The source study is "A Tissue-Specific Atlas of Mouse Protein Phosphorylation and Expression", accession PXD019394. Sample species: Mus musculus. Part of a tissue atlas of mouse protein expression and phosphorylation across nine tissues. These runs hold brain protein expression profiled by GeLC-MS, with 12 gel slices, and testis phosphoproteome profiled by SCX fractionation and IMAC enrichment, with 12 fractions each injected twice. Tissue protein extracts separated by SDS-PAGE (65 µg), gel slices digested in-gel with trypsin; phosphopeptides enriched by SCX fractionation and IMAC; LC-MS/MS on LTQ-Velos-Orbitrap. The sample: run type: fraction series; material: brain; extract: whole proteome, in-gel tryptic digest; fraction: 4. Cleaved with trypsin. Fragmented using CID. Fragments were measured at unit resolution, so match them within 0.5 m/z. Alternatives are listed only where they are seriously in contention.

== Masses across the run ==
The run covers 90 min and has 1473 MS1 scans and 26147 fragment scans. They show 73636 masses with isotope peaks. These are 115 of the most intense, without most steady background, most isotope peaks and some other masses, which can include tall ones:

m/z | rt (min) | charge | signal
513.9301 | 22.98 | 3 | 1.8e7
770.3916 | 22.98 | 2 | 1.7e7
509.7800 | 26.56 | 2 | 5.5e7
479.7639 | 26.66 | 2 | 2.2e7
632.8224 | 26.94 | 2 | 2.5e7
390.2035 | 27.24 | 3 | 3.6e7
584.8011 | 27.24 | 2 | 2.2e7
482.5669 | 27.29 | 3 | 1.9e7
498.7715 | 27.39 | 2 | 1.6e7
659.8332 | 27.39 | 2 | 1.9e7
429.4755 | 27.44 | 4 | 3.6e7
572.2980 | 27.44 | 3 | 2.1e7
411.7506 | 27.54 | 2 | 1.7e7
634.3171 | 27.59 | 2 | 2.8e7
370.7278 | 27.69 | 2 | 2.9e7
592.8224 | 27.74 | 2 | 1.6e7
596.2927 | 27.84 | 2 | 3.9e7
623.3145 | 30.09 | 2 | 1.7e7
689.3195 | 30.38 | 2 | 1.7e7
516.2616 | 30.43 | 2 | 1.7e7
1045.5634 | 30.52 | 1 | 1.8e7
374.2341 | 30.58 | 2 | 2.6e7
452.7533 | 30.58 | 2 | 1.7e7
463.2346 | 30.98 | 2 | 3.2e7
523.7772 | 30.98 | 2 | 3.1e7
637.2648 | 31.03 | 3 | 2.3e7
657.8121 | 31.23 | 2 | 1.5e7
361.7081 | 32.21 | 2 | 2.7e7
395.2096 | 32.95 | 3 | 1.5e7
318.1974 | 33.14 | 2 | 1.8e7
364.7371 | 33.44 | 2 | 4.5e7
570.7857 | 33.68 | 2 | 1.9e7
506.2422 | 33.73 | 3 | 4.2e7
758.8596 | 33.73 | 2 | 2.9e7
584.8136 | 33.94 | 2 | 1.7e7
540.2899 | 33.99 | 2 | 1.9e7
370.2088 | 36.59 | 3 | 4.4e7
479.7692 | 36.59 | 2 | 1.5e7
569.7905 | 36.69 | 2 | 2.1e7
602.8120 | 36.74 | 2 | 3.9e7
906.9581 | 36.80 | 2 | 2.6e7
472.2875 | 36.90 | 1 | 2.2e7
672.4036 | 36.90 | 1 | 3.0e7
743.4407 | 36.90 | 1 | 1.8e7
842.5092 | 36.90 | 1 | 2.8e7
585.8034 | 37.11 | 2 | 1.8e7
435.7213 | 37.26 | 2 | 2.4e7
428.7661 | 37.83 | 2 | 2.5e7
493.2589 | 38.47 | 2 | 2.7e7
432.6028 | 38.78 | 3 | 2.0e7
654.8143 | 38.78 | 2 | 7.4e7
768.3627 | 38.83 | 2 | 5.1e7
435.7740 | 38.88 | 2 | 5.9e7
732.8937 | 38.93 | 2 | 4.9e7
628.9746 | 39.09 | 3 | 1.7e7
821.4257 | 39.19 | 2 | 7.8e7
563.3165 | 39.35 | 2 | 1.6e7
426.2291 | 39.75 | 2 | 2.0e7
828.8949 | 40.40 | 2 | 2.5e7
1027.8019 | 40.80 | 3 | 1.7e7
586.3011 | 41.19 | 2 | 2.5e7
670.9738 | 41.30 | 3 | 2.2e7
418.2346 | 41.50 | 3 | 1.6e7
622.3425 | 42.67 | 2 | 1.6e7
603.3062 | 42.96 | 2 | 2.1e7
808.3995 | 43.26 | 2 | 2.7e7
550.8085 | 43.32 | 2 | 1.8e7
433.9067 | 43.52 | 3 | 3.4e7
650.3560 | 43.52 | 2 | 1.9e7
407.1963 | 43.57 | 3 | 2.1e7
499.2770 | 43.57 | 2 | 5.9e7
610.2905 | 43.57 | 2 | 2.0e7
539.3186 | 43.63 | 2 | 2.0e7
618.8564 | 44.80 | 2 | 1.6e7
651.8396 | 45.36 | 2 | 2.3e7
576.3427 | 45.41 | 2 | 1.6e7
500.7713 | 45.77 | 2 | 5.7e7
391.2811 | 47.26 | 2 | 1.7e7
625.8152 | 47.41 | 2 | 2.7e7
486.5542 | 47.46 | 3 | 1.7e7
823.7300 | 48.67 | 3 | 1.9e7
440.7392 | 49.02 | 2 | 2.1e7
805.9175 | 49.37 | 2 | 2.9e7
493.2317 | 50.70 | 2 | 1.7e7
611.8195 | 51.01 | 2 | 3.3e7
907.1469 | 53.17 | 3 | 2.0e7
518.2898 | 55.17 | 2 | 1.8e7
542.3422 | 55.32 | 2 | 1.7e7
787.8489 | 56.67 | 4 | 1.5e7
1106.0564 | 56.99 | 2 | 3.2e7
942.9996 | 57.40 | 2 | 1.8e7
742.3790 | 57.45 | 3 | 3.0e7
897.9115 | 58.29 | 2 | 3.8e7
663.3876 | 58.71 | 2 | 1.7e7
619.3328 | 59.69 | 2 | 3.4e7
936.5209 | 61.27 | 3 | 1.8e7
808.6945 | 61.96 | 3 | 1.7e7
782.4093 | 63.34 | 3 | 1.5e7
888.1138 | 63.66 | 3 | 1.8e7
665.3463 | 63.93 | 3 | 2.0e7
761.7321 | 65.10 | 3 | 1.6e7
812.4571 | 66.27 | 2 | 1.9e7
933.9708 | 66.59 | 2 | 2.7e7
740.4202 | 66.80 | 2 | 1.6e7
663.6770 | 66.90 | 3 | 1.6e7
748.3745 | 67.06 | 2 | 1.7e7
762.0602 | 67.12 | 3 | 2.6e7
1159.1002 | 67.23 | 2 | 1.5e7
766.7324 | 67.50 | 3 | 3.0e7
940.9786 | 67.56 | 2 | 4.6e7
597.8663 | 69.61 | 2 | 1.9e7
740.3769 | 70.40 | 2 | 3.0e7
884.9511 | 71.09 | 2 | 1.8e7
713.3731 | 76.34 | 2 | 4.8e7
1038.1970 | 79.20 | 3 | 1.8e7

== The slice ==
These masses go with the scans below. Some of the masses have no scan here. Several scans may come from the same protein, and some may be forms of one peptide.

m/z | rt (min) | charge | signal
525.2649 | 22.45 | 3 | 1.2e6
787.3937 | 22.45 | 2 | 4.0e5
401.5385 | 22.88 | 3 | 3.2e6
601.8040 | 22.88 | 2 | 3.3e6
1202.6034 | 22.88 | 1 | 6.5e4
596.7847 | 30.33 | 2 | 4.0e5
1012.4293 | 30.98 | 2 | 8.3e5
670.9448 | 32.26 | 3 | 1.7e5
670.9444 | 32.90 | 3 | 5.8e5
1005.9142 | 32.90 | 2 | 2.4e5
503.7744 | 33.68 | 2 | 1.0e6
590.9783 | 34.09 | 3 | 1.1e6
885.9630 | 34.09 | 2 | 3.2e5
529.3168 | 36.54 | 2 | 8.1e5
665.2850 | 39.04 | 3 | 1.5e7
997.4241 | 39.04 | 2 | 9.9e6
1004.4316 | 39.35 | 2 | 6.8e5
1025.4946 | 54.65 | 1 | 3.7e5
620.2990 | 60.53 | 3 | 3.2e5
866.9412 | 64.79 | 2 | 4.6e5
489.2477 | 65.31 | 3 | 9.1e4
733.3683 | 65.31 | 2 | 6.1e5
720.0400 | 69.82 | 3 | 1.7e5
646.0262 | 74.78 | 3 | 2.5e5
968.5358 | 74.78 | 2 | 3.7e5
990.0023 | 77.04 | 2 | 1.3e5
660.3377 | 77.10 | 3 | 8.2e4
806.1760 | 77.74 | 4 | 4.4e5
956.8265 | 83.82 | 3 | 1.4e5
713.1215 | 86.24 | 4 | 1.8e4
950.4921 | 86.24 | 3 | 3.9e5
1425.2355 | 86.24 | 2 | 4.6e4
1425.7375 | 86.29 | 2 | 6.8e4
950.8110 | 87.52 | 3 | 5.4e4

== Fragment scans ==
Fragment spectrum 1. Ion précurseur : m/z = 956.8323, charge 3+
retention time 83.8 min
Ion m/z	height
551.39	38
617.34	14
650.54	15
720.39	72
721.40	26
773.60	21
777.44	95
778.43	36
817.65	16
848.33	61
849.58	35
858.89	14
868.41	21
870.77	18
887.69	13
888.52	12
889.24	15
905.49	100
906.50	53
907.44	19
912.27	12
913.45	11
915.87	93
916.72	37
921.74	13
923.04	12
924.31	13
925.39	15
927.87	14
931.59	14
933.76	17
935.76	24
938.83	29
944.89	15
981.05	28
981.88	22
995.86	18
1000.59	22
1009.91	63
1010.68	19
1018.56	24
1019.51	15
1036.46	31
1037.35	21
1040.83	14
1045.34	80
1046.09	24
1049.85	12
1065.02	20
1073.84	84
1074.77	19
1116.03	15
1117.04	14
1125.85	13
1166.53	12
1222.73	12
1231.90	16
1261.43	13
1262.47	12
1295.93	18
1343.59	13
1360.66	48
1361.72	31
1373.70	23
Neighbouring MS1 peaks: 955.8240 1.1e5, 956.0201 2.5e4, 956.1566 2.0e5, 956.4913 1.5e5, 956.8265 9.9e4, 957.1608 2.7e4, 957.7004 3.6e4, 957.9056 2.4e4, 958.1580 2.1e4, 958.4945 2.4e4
Sequence: M(ox)VVTAVGVNSQTGIIFTLLGAGGEEEEK with an M+3 precursor
Certainty: 85%
Explained peaks:
b6: 617.34
y6: 720.39
y6 13C: 721.40
b8: 773.60
y7: 777.44
y7 13C: 778.43
b16 2+: 817.65
y8: 848.33
y9: 905.49
y9 13C: 906.50
b19 2+ or y19-H2O 2+: 981.05
b20-H2O 2+ or y10-H2O: 1000.59
b20 2+: 1009.91
y10: 1018.56
y10 13C: 1019.51
b21 2+: 1045.34
b22 2+: 1073.84
b26 2+: 1295.93
b27 2+: 1360.66
b14: 1373.70

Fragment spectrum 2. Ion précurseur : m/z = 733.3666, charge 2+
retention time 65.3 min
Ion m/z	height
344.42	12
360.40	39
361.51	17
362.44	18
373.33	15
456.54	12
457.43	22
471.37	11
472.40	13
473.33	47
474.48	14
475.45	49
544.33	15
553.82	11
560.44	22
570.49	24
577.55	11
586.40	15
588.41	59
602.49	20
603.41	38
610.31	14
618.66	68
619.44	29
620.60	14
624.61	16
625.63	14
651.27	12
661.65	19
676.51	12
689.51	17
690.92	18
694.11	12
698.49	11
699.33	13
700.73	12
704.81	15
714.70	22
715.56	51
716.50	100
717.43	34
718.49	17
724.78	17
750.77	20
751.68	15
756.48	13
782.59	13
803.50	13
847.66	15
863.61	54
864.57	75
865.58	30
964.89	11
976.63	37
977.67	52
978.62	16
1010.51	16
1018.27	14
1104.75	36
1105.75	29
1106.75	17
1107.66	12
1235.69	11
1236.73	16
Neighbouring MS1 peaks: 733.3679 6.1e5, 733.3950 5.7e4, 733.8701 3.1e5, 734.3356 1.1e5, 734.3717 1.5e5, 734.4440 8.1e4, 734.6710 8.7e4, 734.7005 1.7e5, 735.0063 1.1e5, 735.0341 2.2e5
Sequence: VMMQLFNEINAR
Certainty: 99%
Explained peaks:
y3: 360.40
b3: 362.44
b4-H2O: 472.40
b4-NH3 or y4: 473.33
b5-NH3: 586.40
y5: 602.49
b5: 603.41
y10 2+: 618.66
y6-H2O: 698.49
y6: 716.50
y6 13C: 717.43
precursor-H2O 2+: 724.78
y7: 863.61
b7: 864.57
b7 13C: 865.58
y8: 976.63
y9: 1104.75
y9 13C: 1105.75
y10: 1235.69

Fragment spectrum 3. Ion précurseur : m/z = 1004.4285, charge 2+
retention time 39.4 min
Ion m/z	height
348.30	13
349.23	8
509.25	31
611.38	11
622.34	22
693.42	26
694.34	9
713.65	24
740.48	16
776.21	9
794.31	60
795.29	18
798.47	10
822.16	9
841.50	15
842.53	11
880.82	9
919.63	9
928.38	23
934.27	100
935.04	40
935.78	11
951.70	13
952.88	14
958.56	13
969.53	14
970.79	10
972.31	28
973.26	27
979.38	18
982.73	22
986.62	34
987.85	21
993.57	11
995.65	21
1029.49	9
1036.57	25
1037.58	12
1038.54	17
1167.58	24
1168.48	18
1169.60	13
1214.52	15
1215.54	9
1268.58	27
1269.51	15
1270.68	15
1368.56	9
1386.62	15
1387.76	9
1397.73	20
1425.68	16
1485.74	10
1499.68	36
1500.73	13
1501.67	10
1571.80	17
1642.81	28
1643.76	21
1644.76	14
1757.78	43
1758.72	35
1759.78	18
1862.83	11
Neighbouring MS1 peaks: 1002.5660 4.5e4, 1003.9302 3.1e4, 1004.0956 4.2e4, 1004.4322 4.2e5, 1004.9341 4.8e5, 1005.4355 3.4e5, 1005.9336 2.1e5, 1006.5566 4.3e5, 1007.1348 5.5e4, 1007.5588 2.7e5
Sequence: HLDAC(pam)ETMGNATAIC(cam)SDK
Certainty: 70%
Explained peaks:
b3-H2O: 348.30
y3: 349.23
y4: 509.25
b5: 611.38
y5: 622.34
y6: 693.42
y6 13C: 694.34
b6: 740.48
y7: 794.31
y7 13C: 795.29
b7: 841.50
b8: 972.31
y9: 979.38
precursor-H2O 2+: 995.65
b9: 1029.49
y10: 1036.57
y10 13C: 1037.58
y11: 1167.58
y11 13C: 1168.48
b11: 1214.52
b11 13C: 1215.54
y12: 1268.58
y12 13C: 1269.51
b13-H2O: 1368.56
b13: 1386.62
b13 13C: 1387.76
y13: 1397.73
b14: 1499.68
b14 13C: 1500.73
y14: 1571.80
y15: 1642.81
y15 13C: 1643.76
y16: 1757.78
y16 13C: 1758.72

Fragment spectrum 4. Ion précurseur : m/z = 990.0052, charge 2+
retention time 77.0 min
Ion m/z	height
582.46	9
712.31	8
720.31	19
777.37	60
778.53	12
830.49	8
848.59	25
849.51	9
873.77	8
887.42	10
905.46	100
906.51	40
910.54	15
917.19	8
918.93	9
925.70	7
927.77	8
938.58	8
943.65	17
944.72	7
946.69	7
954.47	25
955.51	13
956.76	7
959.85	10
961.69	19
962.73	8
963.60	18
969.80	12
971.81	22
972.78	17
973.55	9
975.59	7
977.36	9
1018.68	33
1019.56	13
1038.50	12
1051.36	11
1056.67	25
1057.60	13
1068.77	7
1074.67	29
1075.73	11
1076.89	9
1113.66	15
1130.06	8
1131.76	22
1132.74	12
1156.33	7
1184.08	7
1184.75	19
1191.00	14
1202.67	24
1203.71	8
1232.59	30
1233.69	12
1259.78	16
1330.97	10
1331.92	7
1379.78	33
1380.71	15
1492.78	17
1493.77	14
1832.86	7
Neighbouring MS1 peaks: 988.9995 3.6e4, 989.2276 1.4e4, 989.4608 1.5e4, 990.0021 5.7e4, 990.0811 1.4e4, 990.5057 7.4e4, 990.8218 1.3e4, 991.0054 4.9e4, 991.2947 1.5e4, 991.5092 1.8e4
Sequence: SQTGIIFTLLGAGGEEEEK
Certainty: 99%
Explained peaks:
b6-H2O: 582.46
y6: 720.31
y7: 777.37
y7 13C: 778.53
b8 or y8: 848.59
y17-H2O 2+: 873.77
y9-H2O: 887.42
y9: 905.46
y9 13C: 906.51
b9-H2O: 943.65
y18 2+: 946.69
b9: 961.69
b9 13C: 962.73
y10: 1018.68
y10 13C: 1019.56
b10-H2O: 1056.67
b10-H2O 13C: 1057.60
b10: 1074.67
b10 13C: 1075.73
b11-H2O or y11-H2O: 1113.66
b11 or y11: 1131.76
b12-H2O: 1184.75
b12: 1202.67
b12 13C: 1203.71
y12: 1232.59
y12 13C: 1233.69
b13: 1259.78
y13: 1379.78
y13 13C: 1380.71
y14: 1492.78
y14 13C: 1493.77
b18: 1832.86

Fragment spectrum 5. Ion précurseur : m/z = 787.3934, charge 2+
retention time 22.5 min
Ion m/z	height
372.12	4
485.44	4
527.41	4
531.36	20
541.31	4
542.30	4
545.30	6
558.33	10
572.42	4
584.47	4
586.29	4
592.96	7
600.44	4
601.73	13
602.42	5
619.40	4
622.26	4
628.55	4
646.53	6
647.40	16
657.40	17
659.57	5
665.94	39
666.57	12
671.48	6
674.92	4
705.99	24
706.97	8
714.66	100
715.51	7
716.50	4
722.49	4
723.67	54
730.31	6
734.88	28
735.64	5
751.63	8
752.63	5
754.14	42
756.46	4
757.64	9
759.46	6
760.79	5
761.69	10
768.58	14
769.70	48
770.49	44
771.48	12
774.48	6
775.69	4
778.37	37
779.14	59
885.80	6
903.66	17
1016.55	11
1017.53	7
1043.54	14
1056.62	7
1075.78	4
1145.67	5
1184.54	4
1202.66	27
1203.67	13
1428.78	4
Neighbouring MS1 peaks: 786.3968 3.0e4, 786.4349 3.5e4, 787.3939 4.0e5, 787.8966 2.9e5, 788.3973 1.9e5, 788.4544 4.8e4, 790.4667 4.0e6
Sequence: NEKGEIEQDRIDK
Certainty: 99%
Explained peaks:
b3: 372.12
y4: 531.36
b5-NH3: 541.31
b5: 558.33
y10 2+: 601.73
y5: 646.53
y11 2+: 665.94
b6: 671.48
b12 2+: 714.66
y6-H2O: 756.46
y6: 774.48
precursor-H2O 2+: 778.37
y7: 903.66
y8: 1016.55
y8 13C: 1017.53
b9: 1043.54
y9: 1145.67
y10: 1202.66
y10 13C: 1203.67

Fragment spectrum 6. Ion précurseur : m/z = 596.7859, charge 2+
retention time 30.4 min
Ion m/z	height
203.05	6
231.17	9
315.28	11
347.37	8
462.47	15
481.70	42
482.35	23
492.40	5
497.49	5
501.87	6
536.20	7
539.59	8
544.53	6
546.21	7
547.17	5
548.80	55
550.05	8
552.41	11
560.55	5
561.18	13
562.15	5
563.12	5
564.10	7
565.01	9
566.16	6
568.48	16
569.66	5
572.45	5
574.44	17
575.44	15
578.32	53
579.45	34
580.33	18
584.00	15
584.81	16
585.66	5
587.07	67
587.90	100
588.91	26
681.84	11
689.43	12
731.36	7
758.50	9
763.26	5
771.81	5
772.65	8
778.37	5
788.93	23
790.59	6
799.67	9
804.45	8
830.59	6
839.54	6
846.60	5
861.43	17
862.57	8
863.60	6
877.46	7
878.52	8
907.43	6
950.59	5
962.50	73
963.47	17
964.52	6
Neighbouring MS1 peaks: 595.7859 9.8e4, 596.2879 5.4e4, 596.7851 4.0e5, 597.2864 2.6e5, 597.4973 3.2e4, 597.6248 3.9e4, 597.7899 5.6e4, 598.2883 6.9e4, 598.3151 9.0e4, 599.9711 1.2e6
Sequence: MVTGDNIN(deam)TAR
Certainty: 98%
Explained peaks:
b2: 231.17
y3: 347.37
y4: 462.47
y9 2+: 481.70
precursor-H2O 2+: 587.90
y6: 689.43
b7: 731.36
y7: 804.45
y8: 861.43
y8 13C: 862.57
y9: 962.50
y9 13C: 963.47

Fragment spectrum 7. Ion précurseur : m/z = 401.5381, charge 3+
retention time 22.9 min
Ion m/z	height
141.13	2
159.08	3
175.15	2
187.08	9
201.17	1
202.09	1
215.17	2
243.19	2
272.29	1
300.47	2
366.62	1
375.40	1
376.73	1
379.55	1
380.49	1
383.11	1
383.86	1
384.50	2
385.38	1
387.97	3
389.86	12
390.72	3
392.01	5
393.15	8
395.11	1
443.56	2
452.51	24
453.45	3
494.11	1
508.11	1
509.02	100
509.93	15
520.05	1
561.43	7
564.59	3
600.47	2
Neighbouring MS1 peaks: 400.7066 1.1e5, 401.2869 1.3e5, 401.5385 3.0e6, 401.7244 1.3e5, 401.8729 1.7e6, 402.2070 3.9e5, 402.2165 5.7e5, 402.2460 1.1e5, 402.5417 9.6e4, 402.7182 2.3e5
Sequence: GEIEQDRIDK
Certainty: 90%
Explained peaks:
a2: 159.08
b2: 187.08
y6 2+: 387.97
y7 2+: 452.51
y8 2+: 509.02

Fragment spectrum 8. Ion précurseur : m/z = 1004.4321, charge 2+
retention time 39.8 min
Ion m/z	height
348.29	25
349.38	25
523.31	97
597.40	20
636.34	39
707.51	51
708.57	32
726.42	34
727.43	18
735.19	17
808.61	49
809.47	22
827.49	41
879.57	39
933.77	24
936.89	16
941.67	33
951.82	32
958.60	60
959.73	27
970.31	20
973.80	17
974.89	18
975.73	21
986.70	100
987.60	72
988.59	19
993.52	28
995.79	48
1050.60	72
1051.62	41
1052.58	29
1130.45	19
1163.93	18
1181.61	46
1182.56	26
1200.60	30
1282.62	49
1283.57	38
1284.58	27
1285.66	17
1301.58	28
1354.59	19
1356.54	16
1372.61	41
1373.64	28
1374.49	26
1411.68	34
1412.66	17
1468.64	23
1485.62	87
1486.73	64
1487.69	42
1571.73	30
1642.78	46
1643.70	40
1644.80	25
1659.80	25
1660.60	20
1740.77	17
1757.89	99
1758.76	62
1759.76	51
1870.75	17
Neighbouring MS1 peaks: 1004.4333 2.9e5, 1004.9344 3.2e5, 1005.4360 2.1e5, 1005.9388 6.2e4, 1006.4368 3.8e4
Sequence: HLDAC(cam)ETMGNATAIC(pam)SDK
Certainty: 85%
Explained peaks:
b3-H2O: 348.29
y3: 349.38
y4: 523.31
b5: 597.40
y5: 636.34
y6: 707.51
b6: 726.42
b6 13C: 727.43
y7: 808.61
b7: 827.49
y8: 879.57
b8: 958.60
b8 13C: 959.73
y9: 993.52
precursor-H2O 2+: 995.79
y10: 1050.60
y10 13C: 1051.62
y11: 1181.61
b11: 1200.60
y12: 1282.62
y12 13C: 1283.57
b12: 1301.58
b13-H2O: 1354.59
b13: 1372.61
b13 13C: 1373.64
y13: 1411.68
y13 13C: 1412.66
b14-NH3: 1468.64
b14: 1485.62
b14 13C: 1486.73
y14: 1571.73
y15: 1642.78
y15 13C: 1643.70
b15: 1659.80
y16-NH3: 1740.77
y16: 1757.89
y16 13C: 1758.76
y17: 1870.75

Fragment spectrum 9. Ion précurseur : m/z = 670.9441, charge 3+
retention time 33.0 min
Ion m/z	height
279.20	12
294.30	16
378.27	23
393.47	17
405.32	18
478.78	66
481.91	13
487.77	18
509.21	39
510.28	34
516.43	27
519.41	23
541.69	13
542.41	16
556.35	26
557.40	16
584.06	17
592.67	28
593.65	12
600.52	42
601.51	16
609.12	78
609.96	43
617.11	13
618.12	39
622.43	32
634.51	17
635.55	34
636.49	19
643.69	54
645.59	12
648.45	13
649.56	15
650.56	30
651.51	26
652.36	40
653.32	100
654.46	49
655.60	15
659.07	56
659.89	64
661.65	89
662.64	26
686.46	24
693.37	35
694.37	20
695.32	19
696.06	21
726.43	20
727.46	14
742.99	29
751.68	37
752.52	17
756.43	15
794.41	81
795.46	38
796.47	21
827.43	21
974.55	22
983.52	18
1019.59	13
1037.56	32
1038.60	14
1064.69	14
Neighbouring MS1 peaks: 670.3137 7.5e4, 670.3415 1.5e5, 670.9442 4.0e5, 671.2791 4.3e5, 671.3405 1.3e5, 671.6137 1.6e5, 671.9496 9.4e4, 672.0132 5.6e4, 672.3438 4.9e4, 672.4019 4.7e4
Sequence: HLDAC(cam)ETM(ox)GN(deam)ATAIC(cam)SDK
Certainty: 80%
Explained peaks:
b8 2+: 487.77
y4: 509.21
b9 2+: 516.43
y10 2+: 519.41
b11 2+: 609.12
y5: 622.43
y12 2+: 643.69
b12 2+: 659.89
b13-H2O 2+: 686.46
y6: 693.37
y6 13C: 694.37
b6: 726.43
b14-H2O 2+: 742.99
b14 2+: 751.68
y7: 794.41
y7 13C: 795.46
b7: 827.43
b8: 974.55
y10: 1037.56
y10 13C: 1038.60

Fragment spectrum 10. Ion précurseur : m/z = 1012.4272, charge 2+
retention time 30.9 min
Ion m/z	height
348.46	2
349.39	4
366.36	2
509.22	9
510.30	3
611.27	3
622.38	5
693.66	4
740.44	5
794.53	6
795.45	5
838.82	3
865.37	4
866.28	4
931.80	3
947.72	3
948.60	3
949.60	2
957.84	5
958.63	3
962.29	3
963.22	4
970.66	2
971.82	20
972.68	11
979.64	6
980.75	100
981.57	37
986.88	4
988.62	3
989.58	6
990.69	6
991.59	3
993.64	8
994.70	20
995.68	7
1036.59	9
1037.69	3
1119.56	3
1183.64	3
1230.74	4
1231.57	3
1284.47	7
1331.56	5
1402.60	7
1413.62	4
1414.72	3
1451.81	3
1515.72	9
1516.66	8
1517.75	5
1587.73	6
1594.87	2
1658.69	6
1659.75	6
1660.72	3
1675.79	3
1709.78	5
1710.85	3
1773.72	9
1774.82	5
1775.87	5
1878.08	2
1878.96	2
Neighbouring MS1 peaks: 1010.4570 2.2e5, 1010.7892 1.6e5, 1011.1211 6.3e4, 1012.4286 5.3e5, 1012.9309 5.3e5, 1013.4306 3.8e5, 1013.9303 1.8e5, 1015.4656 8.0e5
Compared with scan 8, the neutral mass is about 15.99 Da heavier. The peaks in common include that scan's y3. Moved by the same mass: scan 8's b15 to 1675.79, y14 to 1587.73, y16 to 1773.72.
Sequence: HLDAC(pam)ETM(ox)GNATAIC(cam)SDK
Certainty: 70%
Explained peaks:
y3: 349.39
b3: 366.36
y4: 509.22
y4 13C: 510.30
b5: 611.27
y5: 622.38
b6: 740.44
y7: 794.53
y8: 865.37
y9: 979.64
b8: 988.62
y10: 1036.59
y10 13C: 1037.69
y11: 1183.64
b11: 1230.74
b11 13C: 1231.57
b12: 1331.56
b13: 1402.60
y13: 1413.62
y13 13C: 1414.72
b14: 1515.72
b14 13C: 1516.66
y14: 1587.73
b15: 1675.79
y16: 1773.72
y16 13C: 1774.82

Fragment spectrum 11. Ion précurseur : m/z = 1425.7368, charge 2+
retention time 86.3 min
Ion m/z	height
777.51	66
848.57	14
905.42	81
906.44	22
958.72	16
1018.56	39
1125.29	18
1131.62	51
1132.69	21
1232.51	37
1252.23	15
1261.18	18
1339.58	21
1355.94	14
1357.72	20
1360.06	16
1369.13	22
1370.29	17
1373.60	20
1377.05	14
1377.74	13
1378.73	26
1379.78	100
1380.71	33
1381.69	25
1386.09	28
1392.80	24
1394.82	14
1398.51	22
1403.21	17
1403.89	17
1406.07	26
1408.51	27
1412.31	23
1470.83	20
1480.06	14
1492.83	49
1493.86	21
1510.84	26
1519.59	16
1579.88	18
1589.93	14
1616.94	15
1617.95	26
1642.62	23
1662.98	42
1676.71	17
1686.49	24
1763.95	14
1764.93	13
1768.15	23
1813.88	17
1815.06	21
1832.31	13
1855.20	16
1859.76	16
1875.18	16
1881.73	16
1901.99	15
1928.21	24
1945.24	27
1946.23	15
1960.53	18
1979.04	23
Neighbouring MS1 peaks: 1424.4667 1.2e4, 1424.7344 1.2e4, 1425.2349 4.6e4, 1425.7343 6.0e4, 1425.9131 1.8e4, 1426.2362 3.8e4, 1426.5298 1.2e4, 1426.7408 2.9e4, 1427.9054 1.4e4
Sequence: MVVTAVGVNSQTGIIFTLLGAGGEEEEK with an M+1 precursor
Certainty: 99%
Explained peaks:
y7: 777.51
y8: 848.57
y9: 905.42
y9 13C: 906.44
b10: 958.72
y10: 1018.56
y22 2+: 1125.29
y11: 1131.62
y11 13C: 1132.69
y12: 1232.51
b14: 1357.72
y27 2+: 1360.06
y13: 1379.78
y13 13C: 1380.71
b15: 1470.83
y14: 1492.83
y14 13C: 1493.86
a16: 1589.93
b16: 1617.95
y16: 1662.98
y17: 1763.95
y17 13C: 1764.93
b18-NH3: 1815.06
b19-NH3: 1928.21
b19: 1945.24
b19 13C: 1946.23
y19: 1979.04

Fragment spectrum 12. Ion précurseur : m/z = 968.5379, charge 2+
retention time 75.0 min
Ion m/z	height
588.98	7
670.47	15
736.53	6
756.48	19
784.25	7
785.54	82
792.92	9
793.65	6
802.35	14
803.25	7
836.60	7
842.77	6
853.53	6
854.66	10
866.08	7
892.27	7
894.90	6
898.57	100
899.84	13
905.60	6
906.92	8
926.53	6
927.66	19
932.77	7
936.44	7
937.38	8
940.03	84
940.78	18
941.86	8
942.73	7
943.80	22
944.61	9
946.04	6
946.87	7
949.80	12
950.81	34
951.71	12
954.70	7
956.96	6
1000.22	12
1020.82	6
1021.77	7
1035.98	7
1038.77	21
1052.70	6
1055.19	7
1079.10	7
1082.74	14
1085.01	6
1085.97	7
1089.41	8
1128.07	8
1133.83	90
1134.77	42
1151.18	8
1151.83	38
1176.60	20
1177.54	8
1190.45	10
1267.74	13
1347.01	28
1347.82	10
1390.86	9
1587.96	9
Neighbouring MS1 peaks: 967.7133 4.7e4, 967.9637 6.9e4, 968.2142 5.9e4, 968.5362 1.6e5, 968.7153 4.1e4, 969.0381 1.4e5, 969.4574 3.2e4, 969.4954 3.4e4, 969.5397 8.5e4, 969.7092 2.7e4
Sequence: TLELLVNAIAIN(deam)SAYTTK
Certainty: 35%
Explained peaks:
y6: 670.47
y7: 785.54
b8-H2O: 836.60
b8: 854.66
y8: 898.57
b10-H2O: 1020.82
b10-NH3: 1021.77
b10: 1038.77
y10: 1082.74
b11-H2O: 1133.83
b11-H2O 13C: 1134.77
b11: 1151.83
y12: 1267.74
b15: 1587.96

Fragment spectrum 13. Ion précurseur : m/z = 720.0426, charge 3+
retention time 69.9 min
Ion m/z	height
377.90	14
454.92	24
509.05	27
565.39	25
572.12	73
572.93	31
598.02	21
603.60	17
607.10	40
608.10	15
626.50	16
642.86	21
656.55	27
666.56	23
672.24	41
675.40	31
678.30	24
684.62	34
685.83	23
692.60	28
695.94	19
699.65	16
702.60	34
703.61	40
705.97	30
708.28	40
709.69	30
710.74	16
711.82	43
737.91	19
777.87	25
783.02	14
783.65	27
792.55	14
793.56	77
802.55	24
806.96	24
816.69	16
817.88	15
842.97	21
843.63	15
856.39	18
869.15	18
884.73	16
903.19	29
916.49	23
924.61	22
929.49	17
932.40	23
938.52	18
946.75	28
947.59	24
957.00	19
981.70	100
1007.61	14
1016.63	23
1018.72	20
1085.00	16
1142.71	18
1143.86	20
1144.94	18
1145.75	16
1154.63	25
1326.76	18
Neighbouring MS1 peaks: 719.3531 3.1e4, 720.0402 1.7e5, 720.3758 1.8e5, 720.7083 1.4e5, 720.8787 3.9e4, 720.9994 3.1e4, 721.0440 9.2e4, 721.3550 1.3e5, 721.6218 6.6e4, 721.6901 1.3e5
Sequence: KPWLTEC(cam)TPVYVQYFVK
Certainty: 90%
Explained peaks:
b8 2+: 509.05
y9 2+: 572.12
b10-H2O 2+: 598.02
b10 2+: 607.10
b5: 626.50
y5-H2O: 666.56
y5: 684.62
y11 2+: 702.60
y6: 783.65
y7: 946.75
b8: 1016.63
y9: 1142.71

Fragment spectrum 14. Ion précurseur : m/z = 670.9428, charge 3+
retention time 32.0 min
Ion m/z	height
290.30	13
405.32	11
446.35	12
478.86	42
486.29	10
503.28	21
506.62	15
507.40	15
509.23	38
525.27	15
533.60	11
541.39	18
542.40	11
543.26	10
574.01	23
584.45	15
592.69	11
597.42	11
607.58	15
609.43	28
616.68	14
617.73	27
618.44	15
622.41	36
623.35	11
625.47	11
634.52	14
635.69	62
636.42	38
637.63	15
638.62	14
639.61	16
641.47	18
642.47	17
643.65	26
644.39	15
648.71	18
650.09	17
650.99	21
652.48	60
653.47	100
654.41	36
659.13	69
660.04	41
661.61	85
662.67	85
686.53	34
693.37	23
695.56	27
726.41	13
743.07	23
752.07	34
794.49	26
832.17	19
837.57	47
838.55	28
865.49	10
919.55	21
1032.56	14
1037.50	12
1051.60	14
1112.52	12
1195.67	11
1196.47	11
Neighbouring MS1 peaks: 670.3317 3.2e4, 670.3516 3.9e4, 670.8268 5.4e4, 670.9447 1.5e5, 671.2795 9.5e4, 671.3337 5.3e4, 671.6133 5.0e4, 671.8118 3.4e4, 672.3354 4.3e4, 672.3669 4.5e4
Sequence: HLDAC(cam)ETM(ox)GN(deam)ATAIC(cam)SDK
Certainty: 95%
Explained peaks:
b9-H2O 2+: 507.40
y4: 509.23
b10 2+: 574.01
y11 2+: 592.69
b5: 597.42
b11 2+: 609.43
y5: 622.41
y5 13C: 623.35
y12 2+: 643.65
b12-H2O 2+: 650.99
b13-H2O 2+: 686.53
y6: 693.37
b13 2+: 695.56
b6: 726.41
b14-H2O 2+: 743.07
b14 2+: 752.07
y7: 794.49
b15 2+: 832.17
y8: 865.49
y10: 1037.50

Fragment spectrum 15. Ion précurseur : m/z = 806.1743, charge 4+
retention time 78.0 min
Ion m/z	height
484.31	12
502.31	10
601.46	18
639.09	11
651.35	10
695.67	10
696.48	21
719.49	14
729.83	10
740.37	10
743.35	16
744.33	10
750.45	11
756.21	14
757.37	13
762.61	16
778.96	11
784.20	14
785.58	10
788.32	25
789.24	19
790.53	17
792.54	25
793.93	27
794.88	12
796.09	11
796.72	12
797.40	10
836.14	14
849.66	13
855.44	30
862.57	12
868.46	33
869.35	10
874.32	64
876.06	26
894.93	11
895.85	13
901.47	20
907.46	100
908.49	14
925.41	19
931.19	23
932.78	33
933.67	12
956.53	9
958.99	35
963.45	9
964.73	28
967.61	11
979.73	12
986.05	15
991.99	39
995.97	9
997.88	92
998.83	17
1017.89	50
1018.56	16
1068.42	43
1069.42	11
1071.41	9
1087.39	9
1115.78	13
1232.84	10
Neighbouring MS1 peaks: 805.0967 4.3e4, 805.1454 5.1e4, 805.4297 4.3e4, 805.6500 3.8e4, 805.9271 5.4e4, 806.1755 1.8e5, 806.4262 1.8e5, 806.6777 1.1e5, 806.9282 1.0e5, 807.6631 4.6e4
Sequence: MVVTAVGVNSQTGIIFTLLGAGGEEEEKKDK with an M+1 precursor
Certainty: 45%
Close rivals: MVVTAVGVN(deam)SQTGIIFTLLGAGGEEEEKKDK (confidence 25%); MVVTAVGVNSQ(deam)TGIIFTLLGAGGEEEEKKDK (confidence 5%)
Explained peaks (top candidate):
b5-H2O: 484.31
b5: 502.31
b6: 601.46
y25 3+: 874.32
y16 2+: 876.06
y26 3+ or b18-H2O 2+: 907.46
y17 2+: 932.78
y29 3+: 997.88
y19 2+: 1017.89
y20 2+: 1068.42
y23 2+: 1232.84

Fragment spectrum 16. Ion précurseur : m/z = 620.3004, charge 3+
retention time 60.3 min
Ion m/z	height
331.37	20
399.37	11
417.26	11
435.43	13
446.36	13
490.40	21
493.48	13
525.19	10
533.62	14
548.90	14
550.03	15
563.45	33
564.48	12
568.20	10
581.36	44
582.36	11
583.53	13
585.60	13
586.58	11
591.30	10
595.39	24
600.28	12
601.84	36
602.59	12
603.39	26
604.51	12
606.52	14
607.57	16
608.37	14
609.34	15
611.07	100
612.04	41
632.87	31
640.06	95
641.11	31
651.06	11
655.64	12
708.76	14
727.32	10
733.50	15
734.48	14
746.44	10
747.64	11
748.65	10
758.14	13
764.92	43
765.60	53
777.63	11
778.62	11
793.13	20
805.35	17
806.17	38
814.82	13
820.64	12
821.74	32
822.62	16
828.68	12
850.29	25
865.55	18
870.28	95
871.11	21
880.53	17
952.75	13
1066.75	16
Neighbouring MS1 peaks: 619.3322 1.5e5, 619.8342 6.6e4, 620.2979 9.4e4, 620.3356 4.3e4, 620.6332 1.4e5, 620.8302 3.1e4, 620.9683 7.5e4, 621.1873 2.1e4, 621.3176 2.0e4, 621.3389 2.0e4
Sequence: unknown

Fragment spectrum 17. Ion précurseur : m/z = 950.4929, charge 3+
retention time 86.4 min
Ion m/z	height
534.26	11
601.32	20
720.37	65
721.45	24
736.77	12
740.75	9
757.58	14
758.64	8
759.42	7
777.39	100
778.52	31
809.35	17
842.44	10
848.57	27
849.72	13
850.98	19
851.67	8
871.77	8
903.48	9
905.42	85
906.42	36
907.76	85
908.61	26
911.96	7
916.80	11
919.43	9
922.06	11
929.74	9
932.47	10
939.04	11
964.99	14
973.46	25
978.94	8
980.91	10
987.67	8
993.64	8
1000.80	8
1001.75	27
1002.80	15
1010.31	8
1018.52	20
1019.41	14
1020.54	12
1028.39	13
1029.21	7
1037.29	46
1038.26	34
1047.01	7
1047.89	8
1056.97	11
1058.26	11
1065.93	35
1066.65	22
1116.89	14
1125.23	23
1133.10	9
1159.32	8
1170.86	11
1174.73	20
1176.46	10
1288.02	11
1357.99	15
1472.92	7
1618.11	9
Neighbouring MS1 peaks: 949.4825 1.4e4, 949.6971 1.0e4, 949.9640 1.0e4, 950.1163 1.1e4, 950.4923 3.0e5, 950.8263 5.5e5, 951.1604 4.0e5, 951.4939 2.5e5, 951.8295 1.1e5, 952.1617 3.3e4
Compared with scan 4, the neutral mass is about 870.46 Da heavier. Shared peaks include that scan's y6, y7, y9 and y10.
Sequence: MVVTAVGVNSQTGIIFTLLGAGGEEEEK
Certainty: 90%
Explained peaks:
y4: 534.26
b6: 601.32
y6: 720.37
y6 13C: 721.45
b8: 757.58
b8 13C: 758.64
y7: 777.39
y7 13C: 778.52
b16 2+: 809.35
b17-H2O 2+: 850.98
y9: 905.42
y9 13C: 906.42
b18-H2O 2+: 907.76
b18 2+: 916.80
b20 2+: 1001.75
y10: 1018.52
y10 13C: 1019.41
b21 2+: 1037.29
y20 2+: 1047.01
b22 2+: 1065.93
y22 2+: 1125.23
y23 2+: 1174.73
b26 2+: 1288.02

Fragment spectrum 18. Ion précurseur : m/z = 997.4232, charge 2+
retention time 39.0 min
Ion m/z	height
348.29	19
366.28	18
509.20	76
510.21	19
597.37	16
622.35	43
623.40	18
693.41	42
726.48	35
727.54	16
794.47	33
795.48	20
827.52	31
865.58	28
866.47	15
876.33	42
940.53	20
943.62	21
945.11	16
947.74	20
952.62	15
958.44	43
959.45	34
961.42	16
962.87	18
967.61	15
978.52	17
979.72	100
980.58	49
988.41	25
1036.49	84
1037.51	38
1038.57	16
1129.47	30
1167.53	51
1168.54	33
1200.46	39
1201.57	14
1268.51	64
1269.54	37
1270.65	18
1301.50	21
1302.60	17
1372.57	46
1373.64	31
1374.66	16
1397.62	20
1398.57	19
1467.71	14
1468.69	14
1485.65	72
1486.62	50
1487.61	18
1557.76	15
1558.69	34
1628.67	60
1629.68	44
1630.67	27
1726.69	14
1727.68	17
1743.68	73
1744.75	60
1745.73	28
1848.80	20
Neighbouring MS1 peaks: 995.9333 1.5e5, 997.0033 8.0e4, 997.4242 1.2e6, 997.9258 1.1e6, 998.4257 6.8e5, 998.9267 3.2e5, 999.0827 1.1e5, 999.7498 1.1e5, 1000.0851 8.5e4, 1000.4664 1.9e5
Compared with scan 8, this peptide measures about 14.02 Da lighter. Recurring here: scan 8's b5, b6, b7, b8, b11, b12, b13 and b14. Moved by the same mass: that scan's y4 to 509.20, y5 to 622.35, y6 to 693.41, y7 to 794.47, y8 to 865.58.
Sequence: HLDAC(cam)ETMGNATAIC(cam)SDK
Certainty: 99%
Explained peaks:
b3-H2O: 348.29
b3: 366.28
y4: 509.20
y4 13C: 510.21
b5: 597.37
y5: 622.35
y5 13C: 623.40
y6: 693.41
b6: 726.48
b6 13C: 727.54
y7: 794.47
y7 13C: 795.48
b7: 827.52
y8: 865.58
y8 13C: 866.47
b8-H2O: 940.53
b8: 958.44
b8 13C: 959.45
y9-H2O: 961.42
precursor-H2O 2+: 988.41
y10: 1036.49
y10 13C: 1037.51
b10: 1129.47
y11: 1167.53
y11 13C: 1168.54
b11: 1200.46
b11 13C: 1201.57
y12: 1268.51
y12 13C: 1269.54
b12: 1301.50
b12 13C: 1302.60
b13: 1372.57
b13 13C: 1373.64
y13: 1397.62
y13 13C: 1398.57
b14-H2O: 1467.71
b14-NH3: 1468.69
b14: 1485.65
b14 13C: 1486.62
y14: 1557.76
y15: 1628.67
y15 13C: 1629.68
y16-NH3: 1726.69
y16-NH3 13C: 1727.68
y16: 1743.68
y16 13C: 1744.75

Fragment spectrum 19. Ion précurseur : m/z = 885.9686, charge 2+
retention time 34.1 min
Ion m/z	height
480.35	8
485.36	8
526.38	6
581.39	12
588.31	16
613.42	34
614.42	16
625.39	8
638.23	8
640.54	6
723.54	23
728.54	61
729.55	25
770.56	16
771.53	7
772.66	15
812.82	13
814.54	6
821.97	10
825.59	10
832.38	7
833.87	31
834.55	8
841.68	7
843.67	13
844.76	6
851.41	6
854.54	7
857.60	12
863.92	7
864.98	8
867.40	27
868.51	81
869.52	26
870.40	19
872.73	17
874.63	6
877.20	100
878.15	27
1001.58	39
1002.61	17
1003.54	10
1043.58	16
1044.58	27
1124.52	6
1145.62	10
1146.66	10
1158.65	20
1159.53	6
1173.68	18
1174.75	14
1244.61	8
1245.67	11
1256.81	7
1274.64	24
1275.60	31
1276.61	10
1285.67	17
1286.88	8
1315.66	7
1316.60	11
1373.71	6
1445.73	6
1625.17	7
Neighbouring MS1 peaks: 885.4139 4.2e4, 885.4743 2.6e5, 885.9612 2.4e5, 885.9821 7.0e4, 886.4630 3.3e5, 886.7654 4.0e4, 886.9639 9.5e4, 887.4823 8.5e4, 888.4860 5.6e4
Sequence: QVVAVTGDGTN(deam)DGPALKK
Certainty: 98%
Explained peaks:
b5-NH3: 480.35
b6-NH3: 581.39
y6: 613.42
y6 13C: 614.42
y7: 728.54
y7 13C: 729.55
b8: 770.56
b8 13C: 771.53
y16 2+: 772.66
y17 2+: 821.97
y8-H2O: 825.59
y8: 843.67
y8 13C: 844.76
precursor-H2O 2+: 877.20
y10: 1001.58
y10 13C: 1002.61
b11: 1043.58
b12: 1158.65
b12 13C: 1159.53
y12: 1173.68
y12 13C: 1174.75
y13-H2O: 1256.81
y13: 1274.64
y14: 1373.71

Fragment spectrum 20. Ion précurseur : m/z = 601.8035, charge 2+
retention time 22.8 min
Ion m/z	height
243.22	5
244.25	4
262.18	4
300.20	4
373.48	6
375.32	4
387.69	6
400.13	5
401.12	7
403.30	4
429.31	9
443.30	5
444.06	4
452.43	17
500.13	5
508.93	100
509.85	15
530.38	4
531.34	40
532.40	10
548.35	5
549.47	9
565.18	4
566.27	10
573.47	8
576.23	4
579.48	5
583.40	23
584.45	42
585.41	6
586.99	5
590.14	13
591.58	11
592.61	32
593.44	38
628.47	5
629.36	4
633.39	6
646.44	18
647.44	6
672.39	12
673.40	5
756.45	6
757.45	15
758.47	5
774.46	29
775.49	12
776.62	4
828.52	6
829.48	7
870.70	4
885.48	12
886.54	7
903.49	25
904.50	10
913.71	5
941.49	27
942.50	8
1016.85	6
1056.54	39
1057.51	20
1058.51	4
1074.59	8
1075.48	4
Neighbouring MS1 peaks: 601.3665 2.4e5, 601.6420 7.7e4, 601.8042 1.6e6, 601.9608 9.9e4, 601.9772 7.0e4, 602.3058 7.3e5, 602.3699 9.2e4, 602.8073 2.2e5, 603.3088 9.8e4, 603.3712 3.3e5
Compared with scan 5, the neutral mass is about 371.18 Da lighter. Recurring here: scan 5's y4, y5, y6 and y7. Moved by the same mass: that scan's b6 to 300.20 (b3 here), b9 to 672.39 (b6 here).
Sequence: GEIEQDRIDK
Certainty: 99%
Explained peaks:
y2: 262.18
b3: 300.20
y3: 375.32
b4: 429.31
y7 2+: 452.43
y8 2+: 508.93
y4: 531.34
y4 13C: 532.40
y9 2+: 573.47
precursor-H2O 2+: 592.61
y5-H2O: 628.47
y5: 646.44
y5 13C: 647.44
b6: 672.39
b6 13C: 673.40
y6-H2O: 756.45
y6-NH3: 757.45
y6-NH3 13C: 758.47
y6: 774.46
y6 13C: 775.49
b7: 828.52
y7-H2O: 885.48
y7: 903.49
y7 13C: 904.50
b8: 941.49
b8 13C: 942.50
b9: 1056.54
b9 13C: 1057.51

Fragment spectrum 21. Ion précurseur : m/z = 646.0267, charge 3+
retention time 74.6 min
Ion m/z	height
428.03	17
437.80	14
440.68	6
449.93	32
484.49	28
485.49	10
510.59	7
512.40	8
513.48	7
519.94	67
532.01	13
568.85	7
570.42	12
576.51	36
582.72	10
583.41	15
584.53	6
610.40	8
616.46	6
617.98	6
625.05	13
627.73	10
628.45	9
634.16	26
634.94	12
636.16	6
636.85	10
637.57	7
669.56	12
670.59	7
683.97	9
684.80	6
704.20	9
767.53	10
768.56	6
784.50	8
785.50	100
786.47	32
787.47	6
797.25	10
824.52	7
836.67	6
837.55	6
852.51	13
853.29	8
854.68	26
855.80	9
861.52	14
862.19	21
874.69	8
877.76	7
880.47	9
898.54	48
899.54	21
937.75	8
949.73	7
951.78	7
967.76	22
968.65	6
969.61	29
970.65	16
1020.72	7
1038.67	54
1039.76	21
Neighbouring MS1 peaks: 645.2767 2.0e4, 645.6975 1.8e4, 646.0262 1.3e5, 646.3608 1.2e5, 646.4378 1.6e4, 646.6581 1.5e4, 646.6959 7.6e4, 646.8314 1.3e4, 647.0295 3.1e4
Sequence: TLELLVNAIAIN(deam)SAYTTK
Certainty: 98%
Explained peaks:
y8 2+: 449.93
b9 2+: 484.49
y4: 512.40
b10 2+: 519.94
b5: 570.42
b11 2+: 576.51
y5: 583.41
y5 13C: 584.53
b12-H2O 2+: 625.05
b12 2+: 634.16
b6: 669.56
y13 2+: 683.97
b14-H2O 2+: 704.20
y7: 785.50
y7 13C: 786.47
y15 2+: 797.25
b8: 854.68
b8 13C: 855.80
y16 2+: 861.52
y8: 898.54
y8 13C: 899.54
b9-H2O: 949.73
b9: 967.76
b9 13C: 968.65
y9: 969.61
y9 13C: 970.65
b10-H2O: 1020.72
b10: 1038.67
b10 13C: 1039.76

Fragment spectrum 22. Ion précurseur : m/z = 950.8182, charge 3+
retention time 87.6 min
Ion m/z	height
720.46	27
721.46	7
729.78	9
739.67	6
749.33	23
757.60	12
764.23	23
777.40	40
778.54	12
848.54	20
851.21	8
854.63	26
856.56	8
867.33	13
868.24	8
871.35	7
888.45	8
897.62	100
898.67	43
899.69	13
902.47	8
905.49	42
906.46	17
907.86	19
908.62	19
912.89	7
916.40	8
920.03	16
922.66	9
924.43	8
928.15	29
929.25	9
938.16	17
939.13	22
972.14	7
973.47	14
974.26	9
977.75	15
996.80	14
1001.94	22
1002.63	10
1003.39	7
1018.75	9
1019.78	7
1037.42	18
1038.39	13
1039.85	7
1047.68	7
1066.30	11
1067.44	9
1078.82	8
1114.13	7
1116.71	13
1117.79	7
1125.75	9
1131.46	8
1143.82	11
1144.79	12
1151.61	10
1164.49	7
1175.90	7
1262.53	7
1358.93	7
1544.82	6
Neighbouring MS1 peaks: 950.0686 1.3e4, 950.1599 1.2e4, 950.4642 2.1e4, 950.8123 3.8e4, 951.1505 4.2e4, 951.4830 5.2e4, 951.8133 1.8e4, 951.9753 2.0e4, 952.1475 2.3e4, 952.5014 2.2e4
Relative to scan 17, this peptide measures about 0.98 Da heavier. The peaks in common include that scan's b8, b22 2+, y6, y7, y9 and y10.
Sequence: MVVTAVGVNSQ(deam)TGIIFTLLGAGGEEEEK
Certainty: 50%
Close rivals: MVVTAVGVN(deam)SQTGIIFTLLGAGGEEEEK (confidence 25%)
Explained peaks (top candidate):
y6: 720.46
y6 13C: 721.46
b8: 757.60
y7: 777.40
y7 13C: 778.54
y8: 848.54
b9-NH3: 854.63
y9-NH3: 888.45
y9: 905.49
y9 13C: 906.46
y10: 1018.75
y10 13C: 1019.78
y20 2+: 1047.68
b22 2+: 1066.30
y22 2+: 1125.75
y11: 1131.46
b14: 1358.93

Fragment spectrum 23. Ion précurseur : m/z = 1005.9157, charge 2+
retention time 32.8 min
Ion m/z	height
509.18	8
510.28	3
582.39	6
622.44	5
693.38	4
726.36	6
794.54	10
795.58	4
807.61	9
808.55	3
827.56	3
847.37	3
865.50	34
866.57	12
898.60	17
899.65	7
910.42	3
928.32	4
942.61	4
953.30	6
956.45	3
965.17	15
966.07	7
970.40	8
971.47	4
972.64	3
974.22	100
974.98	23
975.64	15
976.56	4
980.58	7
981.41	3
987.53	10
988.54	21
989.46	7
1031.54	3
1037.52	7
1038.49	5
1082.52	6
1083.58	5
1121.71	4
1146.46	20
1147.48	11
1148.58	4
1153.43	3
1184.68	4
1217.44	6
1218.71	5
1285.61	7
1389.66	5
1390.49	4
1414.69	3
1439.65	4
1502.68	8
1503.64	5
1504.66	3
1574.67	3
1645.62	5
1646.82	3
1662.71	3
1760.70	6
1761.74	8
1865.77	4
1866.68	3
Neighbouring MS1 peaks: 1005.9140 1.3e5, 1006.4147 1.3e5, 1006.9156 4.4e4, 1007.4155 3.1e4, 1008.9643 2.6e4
Same neutral mass as scan 14, at another charge. Shared peaks include scan 14's b6, y4, y5, y6, y7, y8 and y10.
Sequence: HLDAC(cam)ETM(ox)GN(deam)ATAIC(cam)SDK
Certainty: 99%
Explained peaks:
y4: 509.18
y4 13C: 510.28
y5: 622.44
y6: 693.38
b6: 726.36
y7: 794.54
y7 13C: 795.58
y8-H2O: 847.37
y8: 865.50
y8 13C: 866.57
b8-H2O: 956.45
b8: 974.22
y9: 980.58
y9 13C: 981.41
b9: 1031.54
y10: 1037.52
y10 13C: 1038.49
b10: 1146.46
b10 13C: 1147.48
y11: 1184.68
b11: 1217.44
y12: 1285.61
b13: 1389.66
b13 13C: 1390.49
y13: 1414.69
b14: 1502.68
b14 13C: 1503.64
y14: 1574.67
b15: 1662.71
y16: 1760.70

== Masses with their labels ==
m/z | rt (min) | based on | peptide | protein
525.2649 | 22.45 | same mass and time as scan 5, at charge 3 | NEKGEIEQDRIDK | a variant or close relative of Atp2b2
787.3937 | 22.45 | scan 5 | NEKGEIEQDRIDK | a variant or close relative of Atp2b2
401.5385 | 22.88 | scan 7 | GEIEQDRIDK | a variant or close relative of Atp2b2
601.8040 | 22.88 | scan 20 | GEIEQDRIDK | a variant or close relative of Atp2b2
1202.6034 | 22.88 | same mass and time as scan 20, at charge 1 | GEIEQDRIDK | a variant or close relative of Atp2b2
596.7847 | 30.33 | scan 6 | MVTGDNIN(deam)TAR | Atp2b2 (or a close relative)
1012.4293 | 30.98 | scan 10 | HLDAC(pam)ETM(ox)GNATAIC(cam)SDK (uncertain) | Atp2b2 (or a close relative), if the peptide is right
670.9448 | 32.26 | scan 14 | HLDAC(cam)ETM(ox)GN(deam)ATAIC(cam)SDK | Atp2b2 (or a close relative)
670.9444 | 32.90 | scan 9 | HLDAC(cam)ETM(ox)GN(deam)ATAIC(cam)SDK (uncertain) | Atp2b2 (or a close relative), if the peptide is right
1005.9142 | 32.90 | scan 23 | HLDAC(cam)ETM(ox)GN(deam)ATAIC(cam)SDK | Atp2b2 (or a close relative)
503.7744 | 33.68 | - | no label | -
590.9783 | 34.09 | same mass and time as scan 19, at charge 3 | QVVAVTGDGTN(deam)DGPALKK | Atp2b2 (or a close relative)
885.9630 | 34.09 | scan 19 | QVVAVTGDGTN(deam)DGPALKK | Atp2b2 (or a close relative)
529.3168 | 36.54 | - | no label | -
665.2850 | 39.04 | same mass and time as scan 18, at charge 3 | HLDAC(cam)ETMGNATAIC(cam)SDK | Atp2b2 (or a close relative)
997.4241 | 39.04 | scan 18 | HLDAC(cam)ETMGNATAIC(cam)SDK | Atp2b2 (or a close relative)
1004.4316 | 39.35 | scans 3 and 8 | HLDAC(cam)ETMGNATAIC(pam)SDK | Atp2b2 (or a close relative)
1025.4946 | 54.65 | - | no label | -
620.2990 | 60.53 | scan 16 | no label | -
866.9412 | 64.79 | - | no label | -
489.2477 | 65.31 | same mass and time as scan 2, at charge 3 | VMMQLFNEINAR | Atp2b2
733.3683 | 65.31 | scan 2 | VMMQLFNEINAR | Atp2b2
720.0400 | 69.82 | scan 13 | KPWLTEC(cam)TPVYVQYFVK | Atp2b2
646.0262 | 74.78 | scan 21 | TLELLVNAIAIN(deam)SAYTTK | Atp2b2
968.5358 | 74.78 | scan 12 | TLELLVNAIAIN(deam)SAYTTK (only a guess) | Atp2b2, if the peptide is right
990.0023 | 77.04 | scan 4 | SQTGIIFTLLGAGGEEEEK | Atp2b2 (or a close relative)
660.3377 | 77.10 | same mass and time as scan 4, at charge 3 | SQTGIIFTLLGAGGEEEEK | Atp2b2 (or a close relative)
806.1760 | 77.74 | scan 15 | MVVTAVGVNSQTGIIFTLLGAGGEEEEKKDK with an M+1 precursor (only a guess) | Atp2b2, if the peptide is right
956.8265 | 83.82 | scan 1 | M(ox)VVTAVGVNSQTGIIFTLLGAGGEEEEK with an M+3 precursor | Atp2b2 (or a close relative)
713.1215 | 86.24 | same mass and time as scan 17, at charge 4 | MVVTAVGVNSQTGIIFTLLGAGGEEEEK | Atp2b2 (or a close relative)
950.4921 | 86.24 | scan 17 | MVVTAVGVNSQTGIIFTLLGAGGEEEEK | Atp2b2 (or a close relative)
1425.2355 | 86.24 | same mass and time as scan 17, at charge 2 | MVVTAVGVNSQTGIIFTLLGAGGEEEEK | Atp2b2 (or a close relative)
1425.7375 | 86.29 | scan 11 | MVVTAVGVNSQTGIIFTLLGAGGEEEEK with an M+1 precursor | Atp2b2 (or a close relative)
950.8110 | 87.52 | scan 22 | MVVTAVGVNSQ(deam)TGIIFTLLGAGGEEEEK (uncertain) | Atp2b2 (or a close relative), if the peptide is right

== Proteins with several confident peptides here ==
- Scans 1, 2, 4, 5, 6, 7, 8, 11, 13, 14, 17, 18, 19, 20, 21 and 23: 10 peptides of Plasma membrane calcium-transporting ATPase 2 (Atp2b2, Q9R0K7) or of its close relatives. Scans 3, 9, 10, 12, 15 and 22 may belong here too.